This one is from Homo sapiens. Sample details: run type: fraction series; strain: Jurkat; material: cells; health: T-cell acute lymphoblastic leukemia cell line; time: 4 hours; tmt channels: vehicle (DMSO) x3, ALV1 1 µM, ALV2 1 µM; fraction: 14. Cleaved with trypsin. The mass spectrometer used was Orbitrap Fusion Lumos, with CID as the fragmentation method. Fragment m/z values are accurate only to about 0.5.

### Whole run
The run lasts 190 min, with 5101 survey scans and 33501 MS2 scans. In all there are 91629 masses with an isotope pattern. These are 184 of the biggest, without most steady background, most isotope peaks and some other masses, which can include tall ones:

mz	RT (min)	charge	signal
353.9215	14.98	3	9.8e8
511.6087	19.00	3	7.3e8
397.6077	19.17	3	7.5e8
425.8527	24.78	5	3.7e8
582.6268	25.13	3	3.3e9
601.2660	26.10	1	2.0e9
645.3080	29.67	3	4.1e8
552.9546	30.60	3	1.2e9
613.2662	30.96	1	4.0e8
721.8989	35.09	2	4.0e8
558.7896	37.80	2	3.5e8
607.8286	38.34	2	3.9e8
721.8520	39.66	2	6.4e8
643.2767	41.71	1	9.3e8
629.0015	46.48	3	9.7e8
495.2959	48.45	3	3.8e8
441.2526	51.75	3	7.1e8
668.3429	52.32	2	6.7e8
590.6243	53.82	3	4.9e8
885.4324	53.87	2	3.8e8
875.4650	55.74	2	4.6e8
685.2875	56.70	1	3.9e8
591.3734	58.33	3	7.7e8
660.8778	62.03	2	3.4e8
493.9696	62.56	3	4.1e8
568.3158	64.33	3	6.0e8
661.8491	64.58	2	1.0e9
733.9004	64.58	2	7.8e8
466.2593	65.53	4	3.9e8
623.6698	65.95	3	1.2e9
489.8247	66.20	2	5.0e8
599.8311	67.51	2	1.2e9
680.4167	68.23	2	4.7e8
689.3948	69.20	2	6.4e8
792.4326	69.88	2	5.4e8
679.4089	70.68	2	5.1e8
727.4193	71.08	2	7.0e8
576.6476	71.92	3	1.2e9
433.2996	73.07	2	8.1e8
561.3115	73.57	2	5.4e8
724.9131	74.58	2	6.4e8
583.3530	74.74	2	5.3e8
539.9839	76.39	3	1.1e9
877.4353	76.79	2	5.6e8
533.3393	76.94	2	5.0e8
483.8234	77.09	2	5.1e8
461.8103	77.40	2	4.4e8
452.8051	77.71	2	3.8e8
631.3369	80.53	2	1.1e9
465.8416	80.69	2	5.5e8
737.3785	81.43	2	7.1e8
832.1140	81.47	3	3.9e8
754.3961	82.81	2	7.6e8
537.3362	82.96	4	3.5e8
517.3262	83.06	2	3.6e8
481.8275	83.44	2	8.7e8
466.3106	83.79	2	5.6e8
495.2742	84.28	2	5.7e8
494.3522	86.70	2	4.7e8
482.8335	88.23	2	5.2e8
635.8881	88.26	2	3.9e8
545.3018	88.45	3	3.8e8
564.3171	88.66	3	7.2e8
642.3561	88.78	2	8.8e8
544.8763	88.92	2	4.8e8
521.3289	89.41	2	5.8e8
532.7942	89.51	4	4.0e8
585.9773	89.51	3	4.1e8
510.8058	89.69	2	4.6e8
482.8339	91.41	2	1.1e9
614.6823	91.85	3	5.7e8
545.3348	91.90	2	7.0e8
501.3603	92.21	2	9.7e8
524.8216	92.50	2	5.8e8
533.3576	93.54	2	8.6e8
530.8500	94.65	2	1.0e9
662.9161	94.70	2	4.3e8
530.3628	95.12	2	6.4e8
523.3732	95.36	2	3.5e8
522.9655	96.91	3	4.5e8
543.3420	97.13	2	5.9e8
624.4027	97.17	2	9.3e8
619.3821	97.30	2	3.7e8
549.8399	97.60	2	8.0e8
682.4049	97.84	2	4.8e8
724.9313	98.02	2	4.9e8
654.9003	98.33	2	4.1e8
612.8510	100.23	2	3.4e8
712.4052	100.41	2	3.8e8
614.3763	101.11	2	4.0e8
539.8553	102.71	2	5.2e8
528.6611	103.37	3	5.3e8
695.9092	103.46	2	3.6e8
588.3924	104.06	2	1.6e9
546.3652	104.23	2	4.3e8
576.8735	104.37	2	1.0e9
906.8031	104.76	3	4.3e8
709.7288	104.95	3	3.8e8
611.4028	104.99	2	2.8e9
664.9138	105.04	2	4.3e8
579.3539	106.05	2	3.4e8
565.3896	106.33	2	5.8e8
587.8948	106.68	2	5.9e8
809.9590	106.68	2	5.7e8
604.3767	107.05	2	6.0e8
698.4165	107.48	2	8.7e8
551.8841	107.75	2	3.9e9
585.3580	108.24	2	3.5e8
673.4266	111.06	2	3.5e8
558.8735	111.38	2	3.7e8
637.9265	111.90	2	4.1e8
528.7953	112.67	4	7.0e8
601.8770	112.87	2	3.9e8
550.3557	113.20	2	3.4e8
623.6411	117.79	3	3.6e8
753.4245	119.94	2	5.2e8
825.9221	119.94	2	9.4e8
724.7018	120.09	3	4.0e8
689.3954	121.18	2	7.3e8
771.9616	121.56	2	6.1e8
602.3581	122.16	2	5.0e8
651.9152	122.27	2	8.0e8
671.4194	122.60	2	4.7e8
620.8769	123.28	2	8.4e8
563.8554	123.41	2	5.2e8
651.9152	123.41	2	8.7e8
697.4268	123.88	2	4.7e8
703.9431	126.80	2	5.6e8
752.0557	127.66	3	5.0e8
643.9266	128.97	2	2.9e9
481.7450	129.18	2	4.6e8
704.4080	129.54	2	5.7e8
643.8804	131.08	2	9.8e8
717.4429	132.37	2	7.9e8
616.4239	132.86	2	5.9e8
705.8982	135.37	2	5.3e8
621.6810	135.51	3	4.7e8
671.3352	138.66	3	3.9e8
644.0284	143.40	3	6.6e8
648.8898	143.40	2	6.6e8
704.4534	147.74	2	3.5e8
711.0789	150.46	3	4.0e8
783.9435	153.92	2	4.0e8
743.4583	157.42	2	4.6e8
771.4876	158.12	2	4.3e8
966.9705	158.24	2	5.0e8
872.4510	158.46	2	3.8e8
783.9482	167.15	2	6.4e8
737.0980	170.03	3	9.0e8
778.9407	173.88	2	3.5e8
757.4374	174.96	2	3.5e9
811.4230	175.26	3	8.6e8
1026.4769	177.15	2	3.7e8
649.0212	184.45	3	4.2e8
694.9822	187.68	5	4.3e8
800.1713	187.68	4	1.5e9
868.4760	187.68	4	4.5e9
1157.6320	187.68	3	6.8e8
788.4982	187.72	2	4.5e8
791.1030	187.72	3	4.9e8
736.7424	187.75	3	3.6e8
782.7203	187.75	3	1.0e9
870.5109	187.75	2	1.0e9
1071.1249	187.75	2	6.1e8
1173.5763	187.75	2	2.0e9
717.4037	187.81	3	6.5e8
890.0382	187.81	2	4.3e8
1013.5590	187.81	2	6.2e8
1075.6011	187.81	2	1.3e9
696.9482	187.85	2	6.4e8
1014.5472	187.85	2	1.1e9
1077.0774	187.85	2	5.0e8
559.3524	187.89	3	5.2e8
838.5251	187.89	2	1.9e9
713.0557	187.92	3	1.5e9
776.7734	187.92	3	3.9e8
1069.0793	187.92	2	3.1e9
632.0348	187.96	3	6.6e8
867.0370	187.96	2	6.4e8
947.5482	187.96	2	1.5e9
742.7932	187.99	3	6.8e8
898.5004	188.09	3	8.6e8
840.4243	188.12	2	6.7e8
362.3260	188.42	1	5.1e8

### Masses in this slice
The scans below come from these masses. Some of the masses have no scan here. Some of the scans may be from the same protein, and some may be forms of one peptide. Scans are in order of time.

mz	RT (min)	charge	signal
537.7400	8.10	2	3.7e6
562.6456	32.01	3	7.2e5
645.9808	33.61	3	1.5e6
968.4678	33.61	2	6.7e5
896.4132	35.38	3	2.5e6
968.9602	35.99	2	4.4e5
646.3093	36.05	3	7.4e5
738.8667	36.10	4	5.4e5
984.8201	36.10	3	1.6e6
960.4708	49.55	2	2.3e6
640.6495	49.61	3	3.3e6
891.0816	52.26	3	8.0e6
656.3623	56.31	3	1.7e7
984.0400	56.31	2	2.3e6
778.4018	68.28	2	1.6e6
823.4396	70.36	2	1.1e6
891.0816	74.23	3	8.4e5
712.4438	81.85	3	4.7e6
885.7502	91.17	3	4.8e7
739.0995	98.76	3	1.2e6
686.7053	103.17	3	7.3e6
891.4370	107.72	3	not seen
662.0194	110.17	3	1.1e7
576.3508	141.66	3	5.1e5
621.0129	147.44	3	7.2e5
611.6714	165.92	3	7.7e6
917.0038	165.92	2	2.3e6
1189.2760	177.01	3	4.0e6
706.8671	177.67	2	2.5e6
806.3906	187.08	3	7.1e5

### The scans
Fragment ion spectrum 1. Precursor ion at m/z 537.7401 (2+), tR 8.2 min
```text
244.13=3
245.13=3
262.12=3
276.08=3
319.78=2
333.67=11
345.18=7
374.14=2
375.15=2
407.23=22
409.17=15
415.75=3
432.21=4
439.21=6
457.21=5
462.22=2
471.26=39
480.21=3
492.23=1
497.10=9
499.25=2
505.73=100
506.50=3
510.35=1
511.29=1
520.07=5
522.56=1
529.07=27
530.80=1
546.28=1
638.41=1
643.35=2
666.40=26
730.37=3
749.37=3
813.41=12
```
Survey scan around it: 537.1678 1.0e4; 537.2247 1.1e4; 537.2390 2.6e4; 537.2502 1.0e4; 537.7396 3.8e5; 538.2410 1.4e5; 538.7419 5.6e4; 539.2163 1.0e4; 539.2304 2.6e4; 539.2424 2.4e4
Proposed peptides:
  (tmt)-DSPHM(ox)QD - 0.99
Identified fragments:
ion	m/z
b(6)++	471.26
b(4)	666.40
b(5)++	407.23
y(3)	409.17
b(5)	813.41
b(4)++	333.67
b(1)	345.18
b(2)	432.21
y(2)	262.12
y(2)-H2O	244.13
y(6)	730.37

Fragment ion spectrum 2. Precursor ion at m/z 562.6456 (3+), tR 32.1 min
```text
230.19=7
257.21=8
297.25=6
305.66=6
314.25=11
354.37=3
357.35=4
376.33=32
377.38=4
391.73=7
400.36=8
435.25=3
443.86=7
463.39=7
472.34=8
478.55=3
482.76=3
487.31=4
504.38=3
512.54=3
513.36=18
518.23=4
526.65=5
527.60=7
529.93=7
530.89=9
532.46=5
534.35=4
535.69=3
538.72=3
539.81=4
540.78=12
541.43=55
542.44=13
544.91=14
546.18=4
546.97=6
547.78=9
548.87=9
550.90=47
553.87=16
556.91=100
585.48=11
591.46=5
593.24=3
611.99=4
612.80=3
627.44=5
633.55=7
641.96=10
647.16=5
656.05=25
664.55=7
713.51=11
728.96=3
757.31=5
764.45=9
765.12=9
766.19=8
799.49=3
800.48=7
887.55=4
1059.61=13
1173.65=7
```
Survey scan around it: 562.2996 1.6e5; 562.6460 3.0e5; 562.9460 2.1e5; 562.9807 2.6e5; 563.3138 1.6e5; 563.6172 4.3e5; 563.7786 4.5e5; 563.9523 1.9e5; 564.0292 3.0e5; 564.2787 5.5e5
Proposed peptides:
  (tmt)-ELLQSSGDNHK(tmt) - 0.99
Identified fragments:
ion	m/z
prec-H2O+++	556.91
y(8)++	550.90
y(1)	376.33
b(10)++	656.05
y(2)	513.36
b(8)	1059.61
b(4)	713.51
y(3)++	314.25
b(3)	585.48
y(5)++	400.36
y(2)++	257.21
b(2)	472.34
b(5)	800.48
y(6)++	443.86
b(9)	1173.65
y(10)++	664.55
y(3)	627.44
y(7)++	487.31
b(6)	887.55
y(1) isotope	377.38
y(5)	799.49

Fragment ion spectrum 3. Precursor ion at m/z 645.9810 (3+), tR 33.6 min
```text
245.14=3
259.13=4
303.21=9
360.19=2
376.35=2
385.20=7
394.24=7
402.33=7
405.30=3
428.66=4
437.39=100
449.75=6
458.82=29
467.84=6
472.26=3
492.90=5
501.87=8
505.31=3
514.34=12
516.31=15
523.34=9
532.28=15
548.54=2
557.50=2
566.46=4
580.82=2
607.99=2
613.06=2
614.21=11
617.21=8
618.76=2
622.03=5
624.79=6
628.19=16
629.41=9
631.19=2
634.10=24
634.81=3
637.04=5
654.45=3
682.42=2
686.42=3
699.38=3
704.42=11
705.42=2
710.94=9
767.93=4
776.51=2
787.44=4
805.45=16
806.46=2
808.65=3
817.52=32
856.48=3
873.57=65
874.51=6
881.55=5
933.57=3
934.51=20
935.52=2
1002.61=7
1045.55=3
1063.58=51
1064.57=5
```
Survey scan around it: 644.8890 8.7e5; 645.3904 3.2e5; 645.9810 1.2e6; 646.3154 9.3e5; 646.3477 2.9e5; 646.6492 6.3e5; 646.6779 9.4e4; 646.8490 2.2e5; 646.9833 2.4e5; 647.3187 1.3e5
Proposed peptides:
  (tmt)-NGDTSTEEPM(ox)LNVQR - 0.99
Identified fragments:
ion	m/z
y(7)++	437.39
y(7)	873.57
b(8)	1063.58
b(13)++	817.52
b(7)-H2O++	458.82
b(7)	934.51
b(6)	805.45
y(4) or b(3)	516.31
b(8)++	532.28
b(5)	704.42
y(2)	303.21
y(12)++ or b(11)++	710.94
b(8)-H2O++	523.34
y(5)	629.41
y(10)++	617.21
y(8)++	501.87
y(3)	402.33
y(8)	1002.61
b(7)++	467.84
y(7) isotope	874.51
b(14)++	881.55
b(8) isotope	1064.57
b(6)-H2O	787.44
b(12)++	767.93
y(9)++	566.46
b(5)-H2O	686.42
y(7)-NH3	856.48
b(10)++	654.45
b(8)-H2O	1045.55
y(6)	776.51
b(6) isotope	806.46
b(7) isotope	935.52
b(5) isotope	705.42

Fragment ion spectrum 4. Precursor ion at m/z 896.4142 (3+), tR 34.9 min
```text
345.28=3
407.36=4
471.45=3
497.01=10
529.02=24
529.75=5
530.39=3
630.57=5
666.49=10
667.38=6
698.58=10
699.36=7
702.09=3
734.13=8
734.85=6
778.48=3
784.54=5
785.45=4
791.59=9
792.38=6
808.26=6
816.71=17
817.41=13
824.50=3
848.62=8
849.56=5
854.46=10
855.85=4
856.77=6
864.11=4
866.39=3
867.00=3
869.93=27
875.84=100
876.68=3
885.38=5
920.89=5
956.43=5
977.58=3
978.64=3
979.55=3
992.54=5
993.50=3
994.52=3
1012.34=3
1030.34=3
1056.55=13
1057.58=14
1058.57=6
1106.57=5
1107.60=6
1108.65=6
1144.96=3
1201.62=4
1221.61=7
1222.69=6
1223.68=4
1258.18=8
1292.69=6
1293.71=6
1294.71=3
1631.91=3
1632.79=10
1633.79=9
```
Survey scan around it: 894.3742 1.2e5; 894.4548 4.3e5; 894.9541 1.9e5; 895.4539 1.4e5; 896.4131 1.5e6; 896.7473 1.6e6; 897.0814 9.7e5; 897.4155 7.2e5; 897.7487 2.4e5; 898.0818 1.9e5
Relative to scan 1, the neutral mass is about 1612.76 Da heavier. The peaks in common include that scan's b(1), b(4), b(5)++ and b(6)++.
Proposed peptides:
  (tmt)-DSPHM(ox)QDPNQADEEAM(ox)TQIIR - 0.99
Identified fragments:
ion	m/z
b(7)++	529.02
y(14)++	816.71
b(7)	1056.55
b(4)	666.49
b(10)++	698.58
b(12)++	791.59
y(7)	848.62
b(11)++	734.13
y(10)	1221.61
y(10) isotope	1222.69
y(11)	1292.69
y(7) isotope	849.56
y(9)	1106.57
y(5)	630.57
b(5)++	407.36
b(13)++	855.85
y(14)	1631.91
b(1)	345.28
b(6)++	471.45
y(8)	977.58

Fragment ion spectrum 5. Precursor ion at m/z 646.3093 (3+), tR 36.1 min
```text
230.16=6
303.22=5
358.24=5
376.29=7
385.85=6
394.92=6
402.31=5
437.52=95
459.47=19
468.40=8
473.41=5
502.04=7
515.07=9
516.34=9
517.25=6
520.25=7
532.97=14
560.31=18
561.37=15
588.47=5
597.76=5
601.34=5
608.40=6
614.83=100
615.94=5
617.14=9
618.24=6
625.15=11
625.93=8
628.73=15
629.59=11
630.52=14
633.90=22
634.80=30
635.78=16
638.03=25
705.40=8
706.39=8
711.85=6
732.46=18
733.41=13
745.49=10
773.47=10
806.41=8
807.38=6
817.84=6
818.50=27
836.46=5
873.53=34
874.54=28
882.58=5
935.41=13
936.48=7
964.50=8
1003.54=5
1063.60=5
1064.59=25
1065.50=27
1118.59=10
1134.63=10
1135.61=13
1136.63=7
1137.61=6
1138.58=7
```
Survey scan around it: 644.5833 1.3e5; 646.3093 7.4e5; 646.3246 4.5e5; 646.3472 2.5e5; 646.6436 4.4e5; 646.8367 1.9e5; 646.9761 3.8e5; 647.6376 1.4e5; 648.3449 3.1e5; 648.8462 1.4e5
Relative to scan 3, the neutral mass is about 0.98 Da heavier. Shared peaks include scan 3's y(2), y(7), y(7)++, y(8)++ and y(10)++.
Proposed peptides:
  (tmt)-N(deam)GDTSTEEPM(ox)LNVQR - 0.95
Identified fragments:
ion	m/z
y(7)++	437.52
y(7)	873.53
b(8)	1064.59
b(7)-H2O++	459.47
b(8)++	532.97
b(7)	935.41
y(4)	516.34
y(10)++	617.14
b(5)	705.40
b(7)++	468.40
b(6)	806.41
b(7) isotope	936.48
y(8)++	502.04
y(2)	303.22
b(4)-NH3	601.34

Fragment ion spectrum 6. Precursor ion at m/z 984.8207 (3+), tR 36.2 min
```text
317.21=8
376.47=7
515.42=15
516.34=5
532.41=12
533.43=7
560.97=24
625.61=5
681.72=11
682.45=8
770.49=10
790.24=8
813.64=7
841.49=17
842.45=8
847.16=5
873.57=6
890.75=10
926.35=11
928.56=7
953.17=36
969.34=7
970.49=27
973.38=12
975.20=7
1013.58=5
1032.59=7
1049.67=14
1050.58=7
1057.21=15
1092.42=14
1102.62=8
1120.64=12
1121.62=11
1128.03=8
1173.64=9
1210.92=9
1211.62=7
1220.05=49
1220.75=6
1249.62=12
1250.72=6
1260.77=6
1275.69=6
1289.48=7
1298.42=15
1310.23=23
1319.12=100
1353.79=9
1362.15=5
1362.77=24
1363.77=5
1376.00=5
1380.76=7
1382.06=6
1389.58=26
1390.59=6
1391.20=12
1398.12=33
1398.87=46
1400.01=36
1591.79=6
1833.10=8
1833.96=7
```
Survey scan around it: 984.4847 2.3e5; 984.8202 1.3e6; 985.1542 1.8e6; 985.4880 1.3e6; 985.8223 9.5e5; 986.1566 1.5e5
Proposed peptides:
  (tmt)-SPTPSAASSSASNSELEAGSEEDRK(tmt) - 0.99
Identified fragments:
ion	m/z
y(24)++	1319.12
y(22)++	1220.05
y(10)	1362.77
y(8)++	560.97
b(7)	841.49
b(3) or y(2)-NH3	515.42
y(7)	1049.67
y(19)++	1092.42
y(8)	1120.64
y(2)	532.41
y(9)	1249.62
y(15)++	926.35
y(8) isotope	1121.62
y(14)++	890.75
b(6)	770.49
b(11)	1173.64
y(20)++	1128.03
b(7) isotope	842.45
b(1)	317.21
y(12)++	790.24
y(1)	376.47
y(7) isotope	1050.58
y(7)-NH3	1032.59
b(8)	928.56
y(9) isotope	1250.72
b(12)	1260.77
y(10) isotope	1363.77
y(9)++	625.61

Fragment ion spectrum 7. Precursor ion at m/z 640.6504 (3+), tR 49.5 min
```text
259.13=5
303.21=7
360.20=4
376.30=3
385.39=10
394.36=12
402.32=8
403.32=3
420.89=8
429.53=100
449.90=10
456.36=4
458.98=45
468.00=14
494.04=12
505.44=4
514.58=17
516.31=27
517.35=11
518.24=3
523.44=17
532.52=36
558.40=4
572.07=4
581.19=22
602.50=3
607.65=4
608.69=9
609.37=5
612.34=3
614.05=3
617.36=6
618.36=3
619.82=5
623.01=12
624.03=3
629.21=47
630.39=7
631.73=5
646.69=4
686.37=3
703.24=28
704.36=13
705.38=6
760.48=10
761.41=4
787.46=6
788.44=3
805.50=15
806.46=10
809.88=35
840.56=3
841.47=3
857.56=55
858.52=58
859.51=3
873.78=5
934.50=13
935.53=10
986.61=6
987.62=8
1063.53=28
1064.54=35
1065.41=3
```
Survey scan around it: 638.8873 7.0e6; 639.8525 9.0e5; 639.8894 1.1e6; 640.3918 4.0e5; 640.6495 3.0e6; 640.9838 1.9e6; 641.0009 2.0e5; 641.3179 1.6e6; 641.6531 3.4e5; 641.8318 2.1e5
Relative to scan 3, the neutral mass is about 15.99 Da lighter. Recurring here: scan 3's b(6), b(7), b(7)++, b(8), b(8)++, y(2) and y(3). Shifted by that mass, divided by the ion's charge: that scan's b(13)++ to 809.88, y(6) to 760.48, y(7) to 857.56, y(7)++ to 429.53, y(8) to 986.61.
Proposed peptides:
  (tmt)-NGDTSTEEPMLNVQR - 0.99
Identified fragments:
ion	m/z
y(7)++	429.53
y(7)	857.56
b(7)-H2O++	458.98
b(8)++	532.52
b(13)++	809.88
y(12)++ or b(11)++	703.24
b(8)	1063.53
y(4) or b(3)	516.31
b(9)++	581.19
b(8)-H2O++	523.44
b(6)	805.50
b(7)++	468.00
b(7)	934.50
y(8)++	494.04
b(6) isotope	806.46
y(6)	760.48
y(10)++	608.69
y(3)	402.32
y(2)	303.21
b(4)	617.36
b(6)-H2O	787.46
y(8)	986.61
y(9)++	558.40
y(6) isotope	761.41
y(3) isotope	403.32
b(4) isotope	618.36
b(5)-H2O	686.37

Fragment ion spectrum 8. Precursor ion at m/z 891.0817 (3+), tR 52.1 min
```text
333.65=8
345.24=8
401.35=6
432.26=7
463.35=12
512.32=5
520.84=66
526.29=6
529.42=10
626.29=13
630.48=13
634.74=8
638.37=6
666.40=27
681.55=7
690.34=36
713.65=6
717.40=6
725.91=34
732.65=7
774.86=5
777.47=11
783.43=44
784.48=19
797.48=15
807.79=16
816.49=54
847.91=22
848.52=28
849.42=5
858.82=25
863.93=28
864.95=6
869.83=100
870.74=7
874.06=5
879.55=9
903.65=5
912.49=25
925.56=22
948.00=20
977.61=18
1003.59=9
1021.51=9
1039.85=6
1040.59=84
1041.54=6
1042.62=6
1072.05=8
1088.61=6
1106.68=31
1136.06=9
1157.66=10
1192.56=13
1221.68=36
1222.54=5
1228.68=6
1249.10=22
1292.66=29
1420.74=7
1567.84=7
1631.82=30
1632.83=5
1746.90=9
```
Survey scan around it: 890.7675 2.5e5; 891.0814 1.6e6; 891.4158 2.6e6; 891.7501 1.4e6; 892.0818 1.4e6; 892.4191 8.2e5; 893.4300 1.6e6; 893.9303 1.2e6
Against scan 4, this peptide measures about 16.00 Da lighter. Shared peaks include that scan's y(5), y(7), y(8), y(9), y(10), y(11), y(14) and y(14)++. Shifted by that mass, divided by the ion's charge: that scan's b(6)++ to 463.35, b(7) to 1040.59, b(7)++ to 520.84, b(10)++ to 690.34, b(11)++ to 725.91.
Proposed peptides:
  (tmt)-DSPHMQDPNQADEEAM(ox)TQIIR - 0.99
Identified fragments:
ion	m/z
b(7)	1040.59
b(7)++	520.84
y(14)++	816.49
b(12)++	783.43
y(10)	1221.68
b(10)++	690.34
b(11)++	725.91
y(9)	1106.68
y(14)	1631.82
y(11)	1292.66
y(7)	848.52
b(4)	666.40
b(14)++	912.49
b(6)	925.56
b(20)++	1249.10
b(13)++	847.91
b(15)++	948.00
y(8)	977.61
b(5)	797.48
b(9)++	626.29
y(5)	630.48
b(19)++	1192.56
b(6)++	463.35
y(6)	777.47
y(4)	529.42
y(15)	1746.90
b(16)++	1021.51
y(17)++	1003.59
b(18)++	1136.06
b(1)	345.24
b(17)++ or y(18)++	1072.05
b(4)++	333.65
b(10)-H2O++	681.55
y(12)	1420.74
b(2)	432.26
y(9)-H2O	1088.61
y(3)	401.35
b(7) isotope	1041.54
y(7) isotope	849.42
b(14)-H2O++	903.65
y(10) isotope	1222.54
y(15)++	874.06
y(14) isotope	1632.83

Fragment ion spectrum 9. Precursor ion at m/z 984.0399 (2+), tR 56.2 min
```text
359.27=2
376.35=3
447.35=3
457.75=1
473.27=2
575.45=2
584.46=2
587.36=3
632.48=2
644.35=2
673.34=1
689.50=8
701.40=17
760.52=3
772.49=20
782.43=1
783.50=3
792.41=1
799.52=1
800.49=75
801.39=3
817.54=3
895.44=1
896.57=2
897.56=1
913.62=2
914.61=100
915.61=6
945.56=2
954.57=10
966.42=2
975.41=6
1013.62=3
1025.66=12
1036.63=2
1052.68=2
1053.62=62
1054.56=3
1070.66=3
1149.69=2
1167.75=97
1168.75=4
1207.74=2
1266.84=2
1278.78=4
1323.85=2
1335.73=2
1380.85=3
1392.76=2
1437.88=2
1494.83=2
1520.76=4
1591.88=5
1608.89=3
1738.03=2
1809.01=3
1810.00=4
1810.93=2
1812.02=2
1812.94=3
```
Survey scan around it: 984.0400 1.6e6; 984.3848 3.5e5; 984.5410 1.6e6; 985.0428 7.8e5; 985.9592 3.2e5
Proposed peptides:
  (tmt)-ENGGGGVPGVPGAGGGAAK(tmt) - 0.99
Identified fragments:
ion	m/z
y(9)	914.61
y(12)	1167.75
b(7)	800.49
b(10)	1053.62
a(7)	772.49
b(6)	701.40
a(10)	1025.66
b(9)	954.57
y(6)	689.50
y(9) isotope	915.61
b(13)	1278.78
y(12) isotope	1168.75
b(17)	1520.76
b(10) isotope	1054.56
b(7) isotope	801.39
y(7)	760.52
b(7)-NH3	783.50
y(1)	376.35
y(8)	817.54
y(11)	1070.66
y(18)	1608.89
y(10)	1013.62
y(2)	447.35
b(4)	587.36
y(15)	1380.85
y(17)	1494.83
b(5)	644.35
b(10)-NH3	1036.63
y(4)	575.45
y(16)	1437.88
y(14)	1323.85
y(13)	1266.84
b(14)	1335.73
b(12)	1207.74
y(5)	632.48
b(15)	1392.76
b(7)-H2O	782.43
y(8)-H2O	799.52

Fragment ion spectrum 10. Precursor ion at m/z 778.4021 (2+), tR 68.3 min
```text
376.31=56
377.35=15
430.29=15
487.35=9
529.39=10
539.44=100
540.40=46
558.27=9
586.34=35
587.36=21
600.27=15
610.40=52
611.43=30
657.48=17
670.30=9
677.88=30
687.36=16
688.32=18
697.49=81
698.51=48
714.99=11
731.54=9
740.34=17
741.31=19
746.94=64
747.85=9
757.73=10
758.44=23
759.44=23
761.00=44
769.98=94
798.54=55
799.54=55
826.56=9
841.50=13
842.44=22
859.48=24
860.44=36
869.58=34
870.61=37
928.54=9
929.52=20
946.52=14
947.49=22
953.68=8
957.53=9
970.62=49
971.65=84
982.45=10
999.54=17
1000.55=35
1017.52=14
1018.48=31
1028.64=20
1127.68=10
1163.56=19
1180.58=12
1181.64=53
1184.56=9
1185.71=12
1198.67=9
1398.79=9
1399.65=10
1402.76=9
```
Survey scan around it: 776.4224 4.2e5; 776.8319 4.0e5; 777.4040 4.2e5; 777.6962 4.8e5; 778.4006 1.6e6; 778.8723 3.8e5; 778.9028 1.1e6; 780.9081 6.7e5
Proposed peptides:
  GWQDVTATSAYK(tmt) - 0.99
Identified fragments:
ion	m/z
y(2)	539.44
y(4)	697.49
y(1)	376.31
y(5)	798.54
y(3)	610.40
y(7)	970.62
y(2) isotope	540.40
b(5)	586.34
b(10)-NH3	1000.55
y(6)	869.58
b(8)	859.48
b(7)	758.44
b(8)-NH3	842.44
b(9)-NH3	929.52
b(11)-NH3	1163.56
b(10)-H2O	999.54
b(7)-H2O	740.34
b(6)	687.36
y(1) isotope	377.35
b(9)	946.52
b(10)	1017.52
b(8)-H2O	841.50
b(11)	1180.58
y(9)	1184.56
b(6)-NH3	670.30
b(9)-H2O	928.54
a(5)	558.27
b(4)	487.35

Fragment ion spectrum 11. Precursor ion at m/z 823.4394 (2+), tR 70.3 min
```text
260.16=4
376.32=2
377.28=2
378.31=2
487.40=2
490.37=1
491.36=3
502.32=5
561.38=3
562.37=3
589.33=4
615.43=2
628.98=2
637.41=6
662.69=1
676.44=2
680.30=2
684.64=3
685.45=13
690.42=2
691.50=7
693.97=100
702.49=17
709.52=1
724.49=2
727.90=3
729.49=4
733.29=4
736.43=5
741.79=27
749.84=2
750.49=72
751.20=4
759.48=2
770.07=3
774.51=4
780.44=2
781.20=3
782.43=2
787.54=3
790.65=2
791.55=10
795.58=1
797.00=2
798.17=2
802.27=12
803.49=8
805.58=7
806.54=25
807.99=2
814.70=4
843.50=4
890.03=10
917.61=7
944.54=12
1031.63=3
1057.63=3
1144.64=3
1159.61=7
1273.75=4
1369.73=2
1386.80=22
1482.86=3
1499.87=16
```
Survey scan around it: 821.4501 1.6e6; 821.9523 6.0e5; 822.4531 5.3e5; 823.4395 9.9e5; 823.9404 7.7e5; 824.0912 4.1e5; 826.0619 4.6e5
Proposed peptides:
  (tmt)-SNASLTNNQNLIQ - 0.99
Identified fragments:
ion	m/z
b(11)	1386.80
b(5)	702.49
b(12)	1499.87
b(5)-NH3	685.45
y(8)	944.54
b(6)	803.49
b(7)	917.61
b(9)	1159.61
b(3)	502.32
prec-H2O++	814.70
b(10)	1273.75
y(2)	260.16
y(7)	843.50
y(6)	729.49
b(4)	589.33
a(4)	561.38
y(10)	1144.64
b(8)	1031.63
y(9)	1057.63
b(12)-NH3	1482.86
b(11)-NH3	1369.73
y(5)	615.43
y(4)	487.40

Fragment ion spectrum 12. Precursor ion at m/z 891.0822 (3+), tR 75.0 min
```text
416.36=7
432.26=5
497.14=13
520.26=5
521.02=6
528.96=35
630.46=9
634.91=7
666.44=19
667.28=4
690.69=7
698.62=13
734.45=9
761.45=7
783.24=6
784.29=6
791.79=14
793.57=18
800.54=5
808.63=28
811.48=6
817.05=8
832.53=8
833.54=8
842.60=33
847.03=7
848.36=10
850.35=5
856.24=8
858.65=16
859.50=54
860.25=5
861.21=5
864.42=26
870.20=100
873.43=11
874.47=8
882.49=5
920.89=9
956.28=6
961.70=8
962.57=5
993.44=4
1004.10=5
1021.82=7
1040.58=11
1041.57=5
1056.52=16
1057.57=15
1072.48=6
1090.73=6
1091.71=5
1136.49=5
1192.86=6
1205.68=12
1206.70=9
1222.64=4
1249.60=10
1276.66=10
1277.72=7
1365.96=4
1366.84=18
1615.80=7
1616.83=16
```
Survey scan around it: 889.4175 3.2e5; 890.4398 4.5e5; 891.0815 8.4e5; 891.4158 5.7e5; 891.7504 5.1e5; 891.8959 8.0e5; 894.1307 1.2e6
Same precursor as scan 8, but 23 min later. A modification may sit on another residue here, which would move the fragments between the two sites. Shared peaks include scan 8's b(2), b(4), b(19)++ and y(5).
Proposed peptides:
  (tmt)-DSPHM(ox)QDPNQADEEAMTQIIR - 0.99
Identified fragments:
ion	m/z
b(7)++	528.96
y(14)++	808.63
b(4)	666.44
b(7)	1056.52
b(12)++	791.79
b(10)++	698.62
y(10)	1205.68
y(11)	1276.66
y(5)	630.46
b(14)++ or y(16)-H2O++	920.89
y(10) isotope	1206.70
y(7)	832.53
y(8)	961.70
y(14)	1615.80
y(6)	761.45
y(11) isotope	1277.72
b(13)-H2O++	847.03
b(19)++	1192.86
y(9)	1090.73
y(9) isotope	1091.71
y(8) isotope	962.57
b(2)	432.26
b(4) isotope	667.28

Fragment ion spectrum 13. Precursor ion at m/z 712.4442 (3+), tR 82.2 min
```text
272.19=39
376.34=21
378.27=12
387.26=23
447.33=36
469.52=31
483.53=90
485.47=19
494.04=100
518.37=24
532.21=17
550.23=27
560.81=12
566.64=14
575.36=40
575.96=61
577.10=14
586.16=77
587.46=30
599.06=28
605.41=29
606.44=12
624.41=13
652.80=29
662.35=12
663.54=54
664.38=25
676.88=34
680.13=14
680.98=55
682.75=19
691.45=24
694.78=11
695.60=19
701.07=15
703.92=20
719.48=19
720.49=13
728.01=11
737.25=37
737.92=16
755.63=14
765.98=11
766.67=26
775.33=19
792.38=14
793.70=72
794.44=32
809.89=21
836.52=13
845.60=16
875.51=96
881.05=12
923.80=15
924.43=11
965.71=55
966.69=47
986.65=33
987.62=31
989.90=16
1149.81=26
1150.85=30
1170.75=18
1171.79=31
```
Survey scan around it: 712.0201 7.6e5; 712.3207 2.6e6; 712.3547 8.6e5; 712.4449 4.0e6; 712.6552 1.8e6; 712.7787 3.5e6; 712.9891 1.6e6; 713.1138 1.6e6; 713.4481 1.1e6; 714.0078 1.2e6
Proposed peptides:
  (tmt)-K(tmt)PAPLPSPGLNSAAK(tmt) - 0.99
Identified fragments:
ion	m/z
y(8)++	494.04
b(5)++	483.53
y(10)++	586.16
b(5)	965.71
b(7)++	575.36
y(2)	447.33
y(8)	986.65
b(1)	587.46
y(4)	605.41
b(7)	1149.81
y(3)	518.37
y(1)	376.34
y(5)	719.48
y(10)	1170.75
b(3)	755.63
b(7)-H2O++	566.64
b(3)++	378.27
y(4) isotope	606.44
b(11)++ or y(14)-H2O++	765.98

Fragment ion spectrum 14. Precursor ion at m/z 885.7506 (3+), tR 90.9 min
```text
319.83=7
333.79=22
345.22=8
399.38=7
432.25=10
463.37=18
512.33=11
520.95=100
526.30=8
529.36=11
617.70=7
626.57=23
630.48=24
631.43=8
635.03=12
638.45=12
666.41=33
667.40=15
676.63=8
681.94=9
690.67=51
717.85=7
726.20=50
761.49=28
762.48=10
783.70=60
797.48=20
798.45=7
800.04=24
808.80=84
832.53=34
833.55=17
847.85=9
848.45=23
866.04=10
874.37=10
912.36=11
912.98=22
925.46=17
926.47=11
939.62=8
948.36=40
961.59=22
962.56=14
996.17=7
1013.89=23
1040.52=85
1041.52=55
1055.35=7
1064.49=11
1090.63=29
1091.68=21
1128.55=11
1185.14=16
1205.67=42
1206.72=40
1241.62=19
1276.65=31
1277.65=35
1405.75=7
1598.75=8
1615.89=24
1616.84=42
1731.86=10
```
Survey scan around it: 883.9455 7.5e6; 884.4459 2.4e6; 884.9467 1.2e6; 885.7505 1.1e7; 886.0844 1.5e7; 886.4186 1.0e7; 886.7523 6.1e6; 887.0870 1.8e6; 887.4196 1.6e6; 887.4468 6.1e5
Relative to scan 8, this peptide measures about 15.99 Da lighter. The peaks in common include that scan's b(9)++, b(10)++, b(11)++, b(12)++, b(13)++, b(14)++, b(15)++ and y(5). Moved by the same mass, divided by the ion's charge: scan 8's b(16)++ to 1013.89, y(6) to 761.49, y(7) to 832.53, y(8) to 961.59, y(9) to 1090.63.
Proposed peptides:
  (tmt)-DSPHMQDPNQADEEAMTQIIR - 0.99
Identified fragments:
ion	m/z
b(7)++	520.95
b(7)	1040.52
y(14)++	808.80
b(12)++	783.70
b(7) isotope	1041.52
b(10)++	690.67
b(11)++	726.20
y(10)	1205.67
b(15)++	948.36
y(10) isotope	1206.72
y(7)	832.53
b(4)	666.41
y(11)	1276.65
y(9)	1090.63
y(6)	761.49
y(5)	630.48
y(14)	1615.89
b(9)++	626.57
b(16)++	1013.89
b(4)++	333.79
y(8)	961.59
y(9) isotope	1091.68
b(5)	797.48
b(6)++	463.37
y(7) isotope	833.55
b(6)	925.46
b(4) isotope	667.40
y(8) isotope	962.56
a(4)	638.45
y(4) or b(3)	529.36
b(14)++	912.36
b(6) isotope	926.47
y(6) isotope	762.48
y(15)++	866.04
b(2)	432.25
b(13)++	847.85
y(5) isotope	631.43
b(1)	345.22
y(14)-NH3	1598.75
b(5)++	399.38
b(5) isotope	798.45

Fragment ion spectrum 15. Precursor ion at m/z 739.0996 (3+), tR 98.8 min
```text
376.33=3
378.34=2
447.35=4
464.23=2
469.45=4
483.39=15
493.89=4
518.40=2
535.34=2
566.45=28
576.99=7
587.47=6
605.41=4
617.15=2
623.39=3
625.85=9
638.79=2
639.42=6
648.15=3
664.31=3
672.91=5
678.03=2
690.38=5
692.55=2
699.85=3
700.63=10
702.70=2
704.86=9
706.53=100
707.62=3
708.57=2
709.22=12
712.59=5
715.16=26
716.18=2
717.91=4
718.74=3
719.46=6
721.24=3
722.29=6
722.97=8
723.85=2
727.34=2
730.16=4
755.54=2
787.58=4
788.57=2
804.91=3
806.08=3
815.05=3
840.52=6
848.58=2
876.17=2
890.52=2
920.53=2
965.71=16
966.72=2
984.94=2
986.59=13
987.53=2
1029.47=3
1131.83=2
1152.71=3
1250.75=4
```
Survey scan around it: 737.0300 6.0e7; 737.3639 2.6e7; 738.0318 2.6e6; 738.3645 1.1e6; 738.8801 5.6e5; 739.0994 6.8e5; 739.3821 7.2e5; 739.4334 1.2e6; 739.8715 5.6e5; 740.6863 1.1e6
Compared with scan 13, this peptide measures about 79.97 Da heavier. Shared peaks include scan 13's b(5)++, y(1), y(2), y(3), y(4), y(5), y(8) and y(8)++. Moved by the same mass, divided by the ion's charge: that scan's y(10) to 1250.75, y(10)++ to 625.85.
Proposed peptides:
  (tmt)-K(tmt)PAPLPS(ph)PGLNSAAK(tmt) - 0.99
Identified fragments:
ion	m/z
prec-H3PO4+++	706.53
b(7)-H3PO4++	566.45
b(5)	965.71
b(5)++	483.39
y(8)	986.59
y(10)++	625.85
y(10)-H3PO4++	576.99
y(5)	719.46
b(1)	587.47
y(8)++	493.89
y(4)	605.41
y(2)	447.35
y(10)	1250.75
y(14)++	815.05
y(1)	376.33
y(10)-H3PO4	1152.71
b(5) isotope	966.72
y(3)	518.40
b(14)++	920.53
b(3)	755.54
b(9)++	692.55
b(7)-H3PO4	1131.83
y(8) isotope	987.53

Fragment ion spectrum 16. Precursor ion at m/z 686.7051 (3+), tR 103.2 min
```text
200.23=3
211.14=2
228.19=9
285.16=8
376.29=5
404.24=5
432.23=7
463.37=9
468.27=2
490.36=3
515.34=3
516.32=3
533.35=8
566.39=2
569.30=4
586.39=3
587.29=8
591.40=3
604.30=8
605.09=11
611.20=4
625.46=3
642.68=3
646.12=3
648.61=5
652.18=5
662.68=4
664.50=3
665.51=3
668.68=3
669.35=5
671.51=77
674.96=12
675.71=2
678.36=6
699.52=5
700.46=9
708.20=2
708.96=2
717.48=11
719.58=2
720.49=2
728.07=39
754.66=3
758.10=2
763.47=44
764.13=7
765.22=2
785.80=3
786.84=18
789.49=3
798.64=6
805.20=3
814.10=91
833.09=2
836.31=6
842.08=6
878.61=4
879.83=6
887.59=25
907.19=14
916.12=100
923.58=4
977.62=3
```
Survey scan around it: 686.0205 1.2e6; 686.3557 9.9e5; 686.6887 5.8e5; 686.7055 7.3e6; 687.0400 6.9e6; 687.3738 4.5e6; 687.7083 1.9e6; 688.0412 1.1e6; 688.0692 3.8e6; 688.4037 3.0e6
Proposed peptides:
  NLGFTAIPLHGQMSQSK(tmt) - 0.99
Identified fragments:
ion	m/z
y(15)++	916.12
y(13)++	814.10
y(10)++	671.51
y(12)++	763.47
y(11)++	728.07
y(14)++	887.59
y(15)-H2O++	907.19
y(15)-H2O+++	605.09
b(7)	717.48
y(2)	463.37
b(7)-NH3	700.46
b(2)	228.19
b(3)	285.16
b(6)-NH3	587.29
b(6)	604.30
b(4)	432.23
y(4)	678.36
b(16)++	842.08
y(1)	376.29
a(2)	200.23
b(5)-H2O	515.34
y(3)	591.40
b(12)++	625.46

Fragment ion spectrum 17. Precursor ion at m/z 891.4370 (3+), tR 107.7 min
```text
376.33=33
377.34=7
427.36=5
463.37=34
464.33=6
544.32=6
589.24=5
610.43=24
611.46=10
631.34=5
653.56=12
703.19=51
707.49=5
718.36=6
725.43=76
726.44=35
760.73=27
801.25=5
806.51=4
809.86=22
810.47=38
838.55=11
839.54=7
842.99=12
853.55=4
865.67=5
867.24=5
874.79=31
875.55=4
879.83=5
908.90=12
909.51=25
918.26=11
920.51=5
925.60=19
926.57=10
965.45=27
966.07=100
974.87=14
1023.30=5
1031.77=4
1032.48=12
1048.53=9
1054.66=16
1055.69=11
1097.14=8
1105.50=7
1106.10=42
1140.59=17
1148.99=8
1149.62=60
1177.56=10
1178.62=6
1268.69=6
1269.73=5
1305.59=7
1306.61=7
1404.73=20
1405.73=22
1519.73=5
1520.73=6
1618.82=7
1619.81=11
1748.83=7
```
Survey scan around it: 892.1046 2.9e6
Proposed peptides:
  (tmt)-GQESSSDQEQVDVESIDFSK(tmt) - 0.99
Identified fragments:
ion	m/z
y(4)	725.43
b(11)++	703.19
y(4) isotope	726.44
y(2)	463.37
y(1)	376.33
b(14)++	874.79
b(16)-H2O++	965.45
b(12)++	760.73
y(3)	610.43
b(13)++	809.86
b(11) isotope	1405.73
b(11)	1404.73
y(6)	925.60
y(7)	1054.66
b(16)++	974.87
b(15)-H2O++	908.90
b(10)++	653.56
b(15)++	918.26
y(5)	838.55
y(7) isotope	1055.69
b(9)	1177.56
y(3) isotope	611.46
y(6) isotope	926.57
b(8)	1048.53
b(19)++	1148.99
b(10)	1305.59
y(1) isotope	377.34
b(13)	1618.82
b(18)++	1105.50
b(10) isotope	1306.61
y(5) isotope	839.54
y(2) isotope	464.33
b(9) isotope	1178.62
b(5)	718.36
b(12) isotope	1520.73
y(9)	1268.69
b(3)	544.32
y(4)-H2O	707.49
b(14)-H2O++	865.67
y(9) isotope	1269.73
b(12)	1519.73
b(7)	920.51
b(4)	631.34

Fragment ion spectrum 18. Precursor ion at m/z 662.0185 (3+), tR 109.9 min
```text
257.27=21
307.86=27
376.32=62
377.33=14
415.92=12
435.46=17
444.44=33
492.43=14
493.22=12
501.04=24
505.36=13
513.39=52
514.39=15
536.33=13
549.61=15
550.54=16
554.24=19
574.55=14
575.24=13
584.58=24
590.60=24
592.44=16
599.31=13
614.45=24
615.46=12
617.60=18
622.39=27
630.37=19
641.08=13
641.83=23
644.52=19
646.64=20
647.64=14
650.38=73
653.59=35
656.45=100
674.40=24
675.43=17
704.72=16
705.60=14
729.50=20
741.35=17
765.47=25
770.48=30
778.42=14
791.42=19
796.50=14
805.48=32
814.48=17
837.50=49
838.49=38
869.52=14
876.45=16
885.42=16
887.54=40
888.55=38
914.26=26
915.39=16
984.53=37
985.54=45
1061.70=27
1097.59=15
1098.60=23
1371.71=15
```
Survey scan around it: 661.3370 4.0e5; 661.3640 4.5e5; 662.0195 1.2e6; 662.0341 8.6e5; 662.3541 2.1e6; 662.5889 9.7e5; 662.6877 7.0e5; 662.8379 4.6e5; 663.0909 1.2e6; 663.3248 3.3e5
Proposed peptides:
  (tmt)-DSELYFLGTDTHK(tmt) - 0.99
Identified fragments:
ion	m/z
y(1)	376.32
y(2)	513.39
b(5)	837.50
y(6)	887.54
b(6)	984.53
y(6)++	444.44
y(3)++	307.86
y(3)	614.45
b(4)	674.40
y(7)++	501.04
y(2)++	257.27
y(4)	729.50
y(6)-H2O++	435.46
b(7)++	549.61
y(2) isotope	514.39
b(7)	1097.59
y(6)-H2O	869.52
y(8)++	574.55
y(1) isotope	377.33
y(3) isotope	615.46
y(5)++	415.92

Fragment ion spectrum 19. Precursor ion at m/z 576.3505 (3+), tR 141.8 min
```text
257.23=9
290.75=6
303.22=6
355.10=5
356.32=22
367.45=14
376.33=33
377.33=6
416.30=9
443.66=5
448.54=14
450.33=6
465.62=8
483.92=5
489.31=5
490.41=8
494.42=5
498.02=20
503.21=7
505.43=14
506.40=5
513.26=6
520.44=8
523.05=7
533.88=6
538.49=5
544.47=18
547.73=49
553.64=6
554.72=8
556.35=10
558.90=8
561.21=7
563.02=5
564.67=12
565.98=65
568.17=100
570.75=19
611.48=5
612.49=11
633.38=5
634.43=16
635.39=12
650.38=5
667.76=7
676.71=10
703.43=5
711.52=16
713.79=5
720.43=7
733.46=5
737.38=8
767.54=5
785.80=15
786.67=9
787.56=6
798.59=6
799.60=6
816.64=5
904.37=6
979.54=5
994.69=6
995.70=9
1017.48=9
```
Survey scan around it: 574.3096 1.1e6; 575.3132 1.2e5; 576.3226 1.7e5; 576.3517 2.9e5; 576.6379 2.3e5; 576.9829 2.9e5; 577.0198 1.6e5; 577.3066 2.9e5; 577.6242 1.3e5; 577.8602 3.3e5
Proposed peptides:
  (tmt)-QLVLDPVVEEK(tmt) - 0.99
Identified fragments:
ion	m/z
b(8)++	547.73
y(1)	376.33
b(7)++	498.02
y(3)	634.43
y(2)	505.43
y(4)++	367.45
b(6)++	448.54
b(10)++ or y(10)-H2O++	676.71
y(6)++	465.62
y(7)++	523.05
b(7)	994.69
b(5)	798.59
y(1) isotope	377.33
y(4)	733.46
y(2) isotope	506.40

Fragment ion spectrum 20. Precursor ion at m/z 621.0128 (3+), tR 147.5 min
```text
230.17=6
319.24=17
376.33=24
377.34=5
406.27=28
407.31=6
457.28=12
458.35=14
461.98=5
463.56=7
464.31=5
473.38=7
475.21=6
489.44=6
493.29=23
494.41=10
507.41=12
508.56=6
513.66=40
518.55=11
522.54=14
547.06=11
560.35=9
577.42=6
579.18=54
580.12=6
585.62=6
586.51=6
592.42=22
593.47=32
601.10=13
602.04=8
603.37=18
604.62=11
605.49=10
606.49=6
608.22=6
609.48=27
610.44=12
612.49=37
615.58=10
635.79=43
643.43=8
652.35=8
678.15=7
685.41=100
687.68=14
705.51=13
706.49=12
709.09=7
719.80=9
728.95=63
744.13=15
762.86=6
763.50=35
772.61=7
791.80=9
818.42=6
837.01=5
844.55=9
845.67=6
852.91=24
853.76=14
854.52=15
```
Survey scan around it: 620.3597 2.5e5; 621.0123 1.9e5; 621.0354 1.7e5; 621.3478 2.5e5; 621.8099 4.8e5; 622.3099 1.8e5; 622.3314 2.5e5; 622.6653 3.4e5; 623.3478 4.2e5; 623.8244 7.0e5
Proposed peptides:
  (tmt)-DNTSPISVILVSSGSR - 0.90
Identified fragments:
ion	m/z
b(9)++	579.18
b(10)++	635.79
b(8)-H2O++	513.66
y(4)	406.27
y(5)	493.29
y(6)	592.42
y(3)	319.24
b(8)++	522.54
y(7)	705.51
y(5) isotope	494.41
b(3)	560.35
y(4) isotope	407.31
y(8)	818.42
y(5)-H2O	475.21

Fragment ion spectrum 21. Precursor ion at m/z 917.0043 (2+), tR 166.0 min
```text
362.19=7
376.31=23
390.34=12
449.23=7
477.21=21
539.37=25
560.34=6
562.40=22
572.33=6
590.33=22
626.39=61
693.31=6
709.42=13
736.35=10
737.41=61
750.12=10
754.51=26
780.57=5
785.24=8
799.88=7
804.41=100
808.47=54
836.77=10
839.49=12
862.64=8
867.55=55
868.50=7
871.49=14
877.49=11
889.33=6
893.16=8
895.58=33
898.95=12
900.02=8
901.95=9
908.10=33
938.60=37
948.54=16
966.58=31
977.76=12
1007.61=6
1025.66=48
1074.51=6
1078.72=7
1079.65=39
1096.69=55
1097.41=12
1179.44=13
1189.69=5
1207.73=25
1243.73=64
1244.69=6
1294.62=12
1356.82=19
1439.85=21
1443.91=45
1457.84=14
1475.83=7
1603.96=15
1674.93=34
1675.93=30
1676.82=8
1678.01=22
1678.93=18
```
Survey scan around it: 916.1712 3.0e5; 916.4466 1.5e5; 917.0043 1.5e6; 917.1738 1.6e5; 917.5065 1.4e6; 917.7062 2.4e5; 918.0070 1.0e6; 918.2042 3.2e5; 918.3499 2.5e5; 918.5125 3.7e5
Proposed peptides:
  (tmt)-C(cam)SLFASALQSYK(tmt) - 0.99
Identified fragments:
ion	m/z
y(9)	1243.73
b(4)	737.41
y(3)	626.39
y(8)	1096.69
y(5)	867.55
b(5)	808.47
y(7)	1025.66
y(11)	1443.91
b(8)	1079.65
y(6)	938.60
prec-H2O++	908.10
b(6)	895.58
b(7)	966.58
y(4)	754.51
y(2)	539.37
b(9)	1207.73
y(1)	376.31
a(3)	562.40
b(3)	590.33
b(2)	477.21
b(11)-H2O	1439.85
y(10)	1356.82
b(7)-H2O	948.54
b(11)	1457.84
a(4)	709.42
b(10)	1294.62
b(1)	390.34
b(6)-H2O	877.49
y(5) isotope	868.50
a(1)	362.19
a(2)	449.23
y(8)-H2O	1078.72
y(7)-H2O	1007.61
y(9) isotope	1244.69
b(3)-H2O	572.33
b(9)-H2O	1189.69
a(5)	780.57

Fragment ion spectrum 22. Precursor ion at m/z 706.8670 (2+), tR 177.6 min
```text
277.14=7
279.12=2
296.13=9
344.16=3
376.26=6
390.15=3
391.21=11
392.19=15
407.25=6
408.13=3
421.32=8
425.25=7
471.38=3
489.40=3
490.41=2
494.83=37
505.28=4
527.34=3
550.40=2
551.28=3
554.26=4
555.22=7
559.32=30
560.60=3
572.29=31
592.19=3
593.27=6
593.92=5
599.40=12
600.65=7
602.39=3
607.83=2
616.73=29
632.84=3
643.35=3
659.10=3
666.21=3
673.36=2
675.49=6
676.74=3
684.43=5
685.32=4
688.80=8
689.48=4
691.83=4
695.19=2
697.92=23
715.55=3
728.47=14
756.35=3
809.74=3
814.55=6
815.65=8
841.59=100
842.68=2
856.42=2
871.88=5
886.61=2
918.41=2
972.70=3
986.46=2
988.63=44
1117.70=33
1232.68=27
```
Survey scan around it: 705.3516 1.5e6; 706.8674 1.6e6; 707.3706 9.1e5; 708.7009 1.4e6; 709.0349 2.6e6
Proposed peptides:
  (tmt)-QLQEIFENY - 0.99
Identified fragments:
ion	m/z
b(5)	841.59
b(6)	988.63
b(7)	1117.70
y(4)	572.29
prec-H2O++	697.92
b(4)	728.47
b(3)	599.40
y(2)	296.13
y(4)-NH3	555.22
y(3)	425.25
y(3)-H2O	407.25
y(6)	814.55
y(4)-H2O	554.26
b(2)	471.38
b(5) isotope	842.68
y(2)-NH3	279.12

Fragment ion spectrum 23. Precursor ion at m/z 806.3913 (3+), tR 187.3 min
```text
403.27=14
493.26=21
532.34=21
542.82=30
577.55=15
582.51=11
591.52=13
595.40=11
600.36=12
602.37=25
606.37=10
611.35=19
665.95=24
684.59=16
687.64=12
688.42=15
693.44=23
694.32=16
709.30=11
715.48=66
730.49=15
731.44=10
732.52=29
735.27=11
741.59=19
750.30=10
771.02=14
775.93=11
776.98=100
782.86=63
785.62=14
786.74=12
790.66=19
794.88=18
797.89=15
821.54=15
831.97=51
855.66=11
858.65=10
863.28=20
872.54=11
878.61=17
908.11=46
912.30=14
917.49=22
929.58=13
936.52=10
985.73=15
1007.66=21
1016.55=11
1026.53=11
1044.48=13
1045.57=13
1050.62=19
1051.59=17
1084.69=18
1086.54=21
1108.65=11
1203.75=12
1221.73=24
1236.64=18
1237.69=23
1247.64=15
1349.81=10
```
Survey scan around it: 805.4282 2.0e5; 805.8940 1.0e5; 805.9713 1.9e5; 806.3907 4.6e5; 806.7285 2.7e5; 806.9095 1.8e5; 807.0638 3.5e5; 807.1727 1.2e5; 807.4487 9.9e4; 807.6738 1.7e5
Proposed peptides:
  (tmt)-YGQDYSTHWNDLLFC(cam)LR - 0.99
Identified fragments:
ion	m/z
b(10)-H2O++	732.52
b(4)	693.44
y(13)++	863.28
y(8)	1050.62
b(10)++	741.59
y(9)	1236.64
b(9)++	684.59
b(14)++	985.73
y(6)	821.54
b(7)	1044.48
b(8)++	591.52
y(10)++	687.64
b(7)-H2O	1026.53
b(12)++	855.66
b(8)-H2O++	582.51
y(4)	595.40
y(7)	936.52

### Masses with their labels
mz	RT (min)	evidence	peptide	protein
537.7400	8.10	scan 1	(tmt)-DSPHM(ox)QD	NFYA
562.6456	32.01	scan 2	(tmt)-ELLQSSGDNHK(tmt)	PARP16
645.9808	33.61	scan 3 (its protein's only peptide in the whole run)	(tmt)-NGDTSTEEPM(ox)LNVQR	MRPS34 (rests on one peptide)
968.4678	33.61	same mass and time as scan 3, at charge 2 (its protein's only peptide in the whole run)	(tmt)-NGDTSTEEPM(ox)LNVQR	MRPS34 (rests on one peptide)
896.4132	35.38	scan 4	(tmt)-DSPHM(ox)QDPNQADEEAM(ox)TQIIR	NFYA
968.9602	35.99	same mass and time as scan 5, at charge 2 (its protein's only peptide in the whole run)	(tmt)-N(deam)GDTSTEEPM(ox)LNVQR	MRPS34 (rests on one peptide)
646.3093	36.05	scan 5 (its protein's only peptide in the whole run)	(tmt)-N(deam)GDTSTEEPM(ox)LNVQR	MRPS34 (rests on one peptide)
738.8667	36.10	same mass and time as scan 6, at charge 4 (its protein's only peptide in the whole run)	(tmt)-SPTPSAASSSASNSELEAGSEEDRK(tmt)	SSH1 (rests on one peptide)
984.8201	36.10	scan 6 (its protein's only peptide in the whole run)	(tmt)-SPTPSAASSSASNSELEAGSEEDRK(tmt)	SSH1 (rests on one peptide)
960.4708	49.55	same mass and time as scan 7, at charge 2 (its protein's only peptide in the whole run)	(tmt)-NGDTSTEEPMLNVQR	MRPS34 (rests on one peptide)
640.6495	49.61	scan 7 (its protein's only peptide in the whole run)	(tmt)-NGDTSTEEPMLNVQR	MRPS34 (rests on one peptide)
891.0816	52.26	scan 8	(tmt)-DSPHMQDPNQADEEAM(ox)TQIIR	NFYA
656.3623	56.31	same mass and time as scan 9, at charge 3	(tmt)-ENGGGGVPGVPGAGGGAAK(tmt)	BCL11B
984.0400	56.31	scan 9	(tmt)-ENGGGGVPGVPGAGGGAAK(tmt)	BCL11B
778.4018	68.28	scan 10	GWQDVTATSAYK(tmt)	TPD52
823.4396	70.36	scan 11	(tmt)-SNASLTNNQNLIQ	TPR
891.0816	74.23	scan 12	(tmt)-DSPHM(ox)QDPNQADEEAMTQIIR	NFYA
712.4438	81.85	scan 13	(tmt)-K(tmt)PAPLPSPGLNSAAK(tmt)	BCL11B
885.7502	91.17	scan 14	(tmt)-DSPHMQDPNQADEEAMTQIIR	NFYA
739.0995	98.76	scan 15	(tmt)-K(tmt)PAPLPS(ph)PGLNSAAK(tmt)	BCL11B
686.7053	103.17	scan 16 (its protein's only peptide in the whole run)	NLGFTAIPLHGQMSQSK(tmt)	DDX47 (rests on one peptide)
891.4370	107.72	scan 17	(tmt)-GQESSSDQEQVDVESIDFSK(tmt)	CHAMP1
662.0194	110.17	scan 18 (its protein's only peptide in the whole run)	(tmt)-DSELYFLGTDTHK(tmt)	HMGXB4 (rests on one peptide)
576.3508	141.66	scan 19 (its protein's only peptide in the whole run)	(tmt)-QLVLDPVVEEK(tmt)	TSHZ1 (rests on one peptide)
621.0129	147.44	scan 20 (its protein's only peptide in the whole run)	(tmt)-DNTSPISVILVSSGSR	NPRL3 (rests on one peptide)
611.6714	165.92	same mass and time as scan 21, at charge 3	(tmt)-C(cam)SLFASALQSYK(tmt)	PARP16
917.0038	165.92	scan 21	(tmt)-C(cam)SLFASALQSYK(tmt)	PARP16
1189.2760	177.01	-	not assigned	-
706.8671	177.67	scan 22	(tmt)-QLQEIFENY	TPR
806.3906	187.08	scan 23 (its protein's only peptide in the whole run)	(tmt)-YGQDYSTHWNDLLFC(cam)LR	TNFRSF10B (rests on one peptide)

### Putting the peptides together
- Scans 1, 4, 8, 12 and 14: 2 peptides of Nuclear transcription factor Y subunit alpha (NFYA, P23511). These scans cover residues 325-345 of its 347 residues.
- Scans 2 and 21: 2 peptides of Protein mono-ADP-ribosyltransferase PARP16 (PARP16, Q8N5Y8). These scans cover residues 24-35 and 70-80 of its 322 residues.
- Scans 9, 13 and 15: 2 peptides of B-cell lymphoma/leukemia 11B (BCL11B, Q9C0K0). These scans cover residues 567-585 and 672-686 of its 894 residues.
- Scans 11 and 22: 2 peptides of Nucleoprotein TPR (TPR, P12270). These scans cover residues 674-682 and 1385-1397 of its 2363 residues.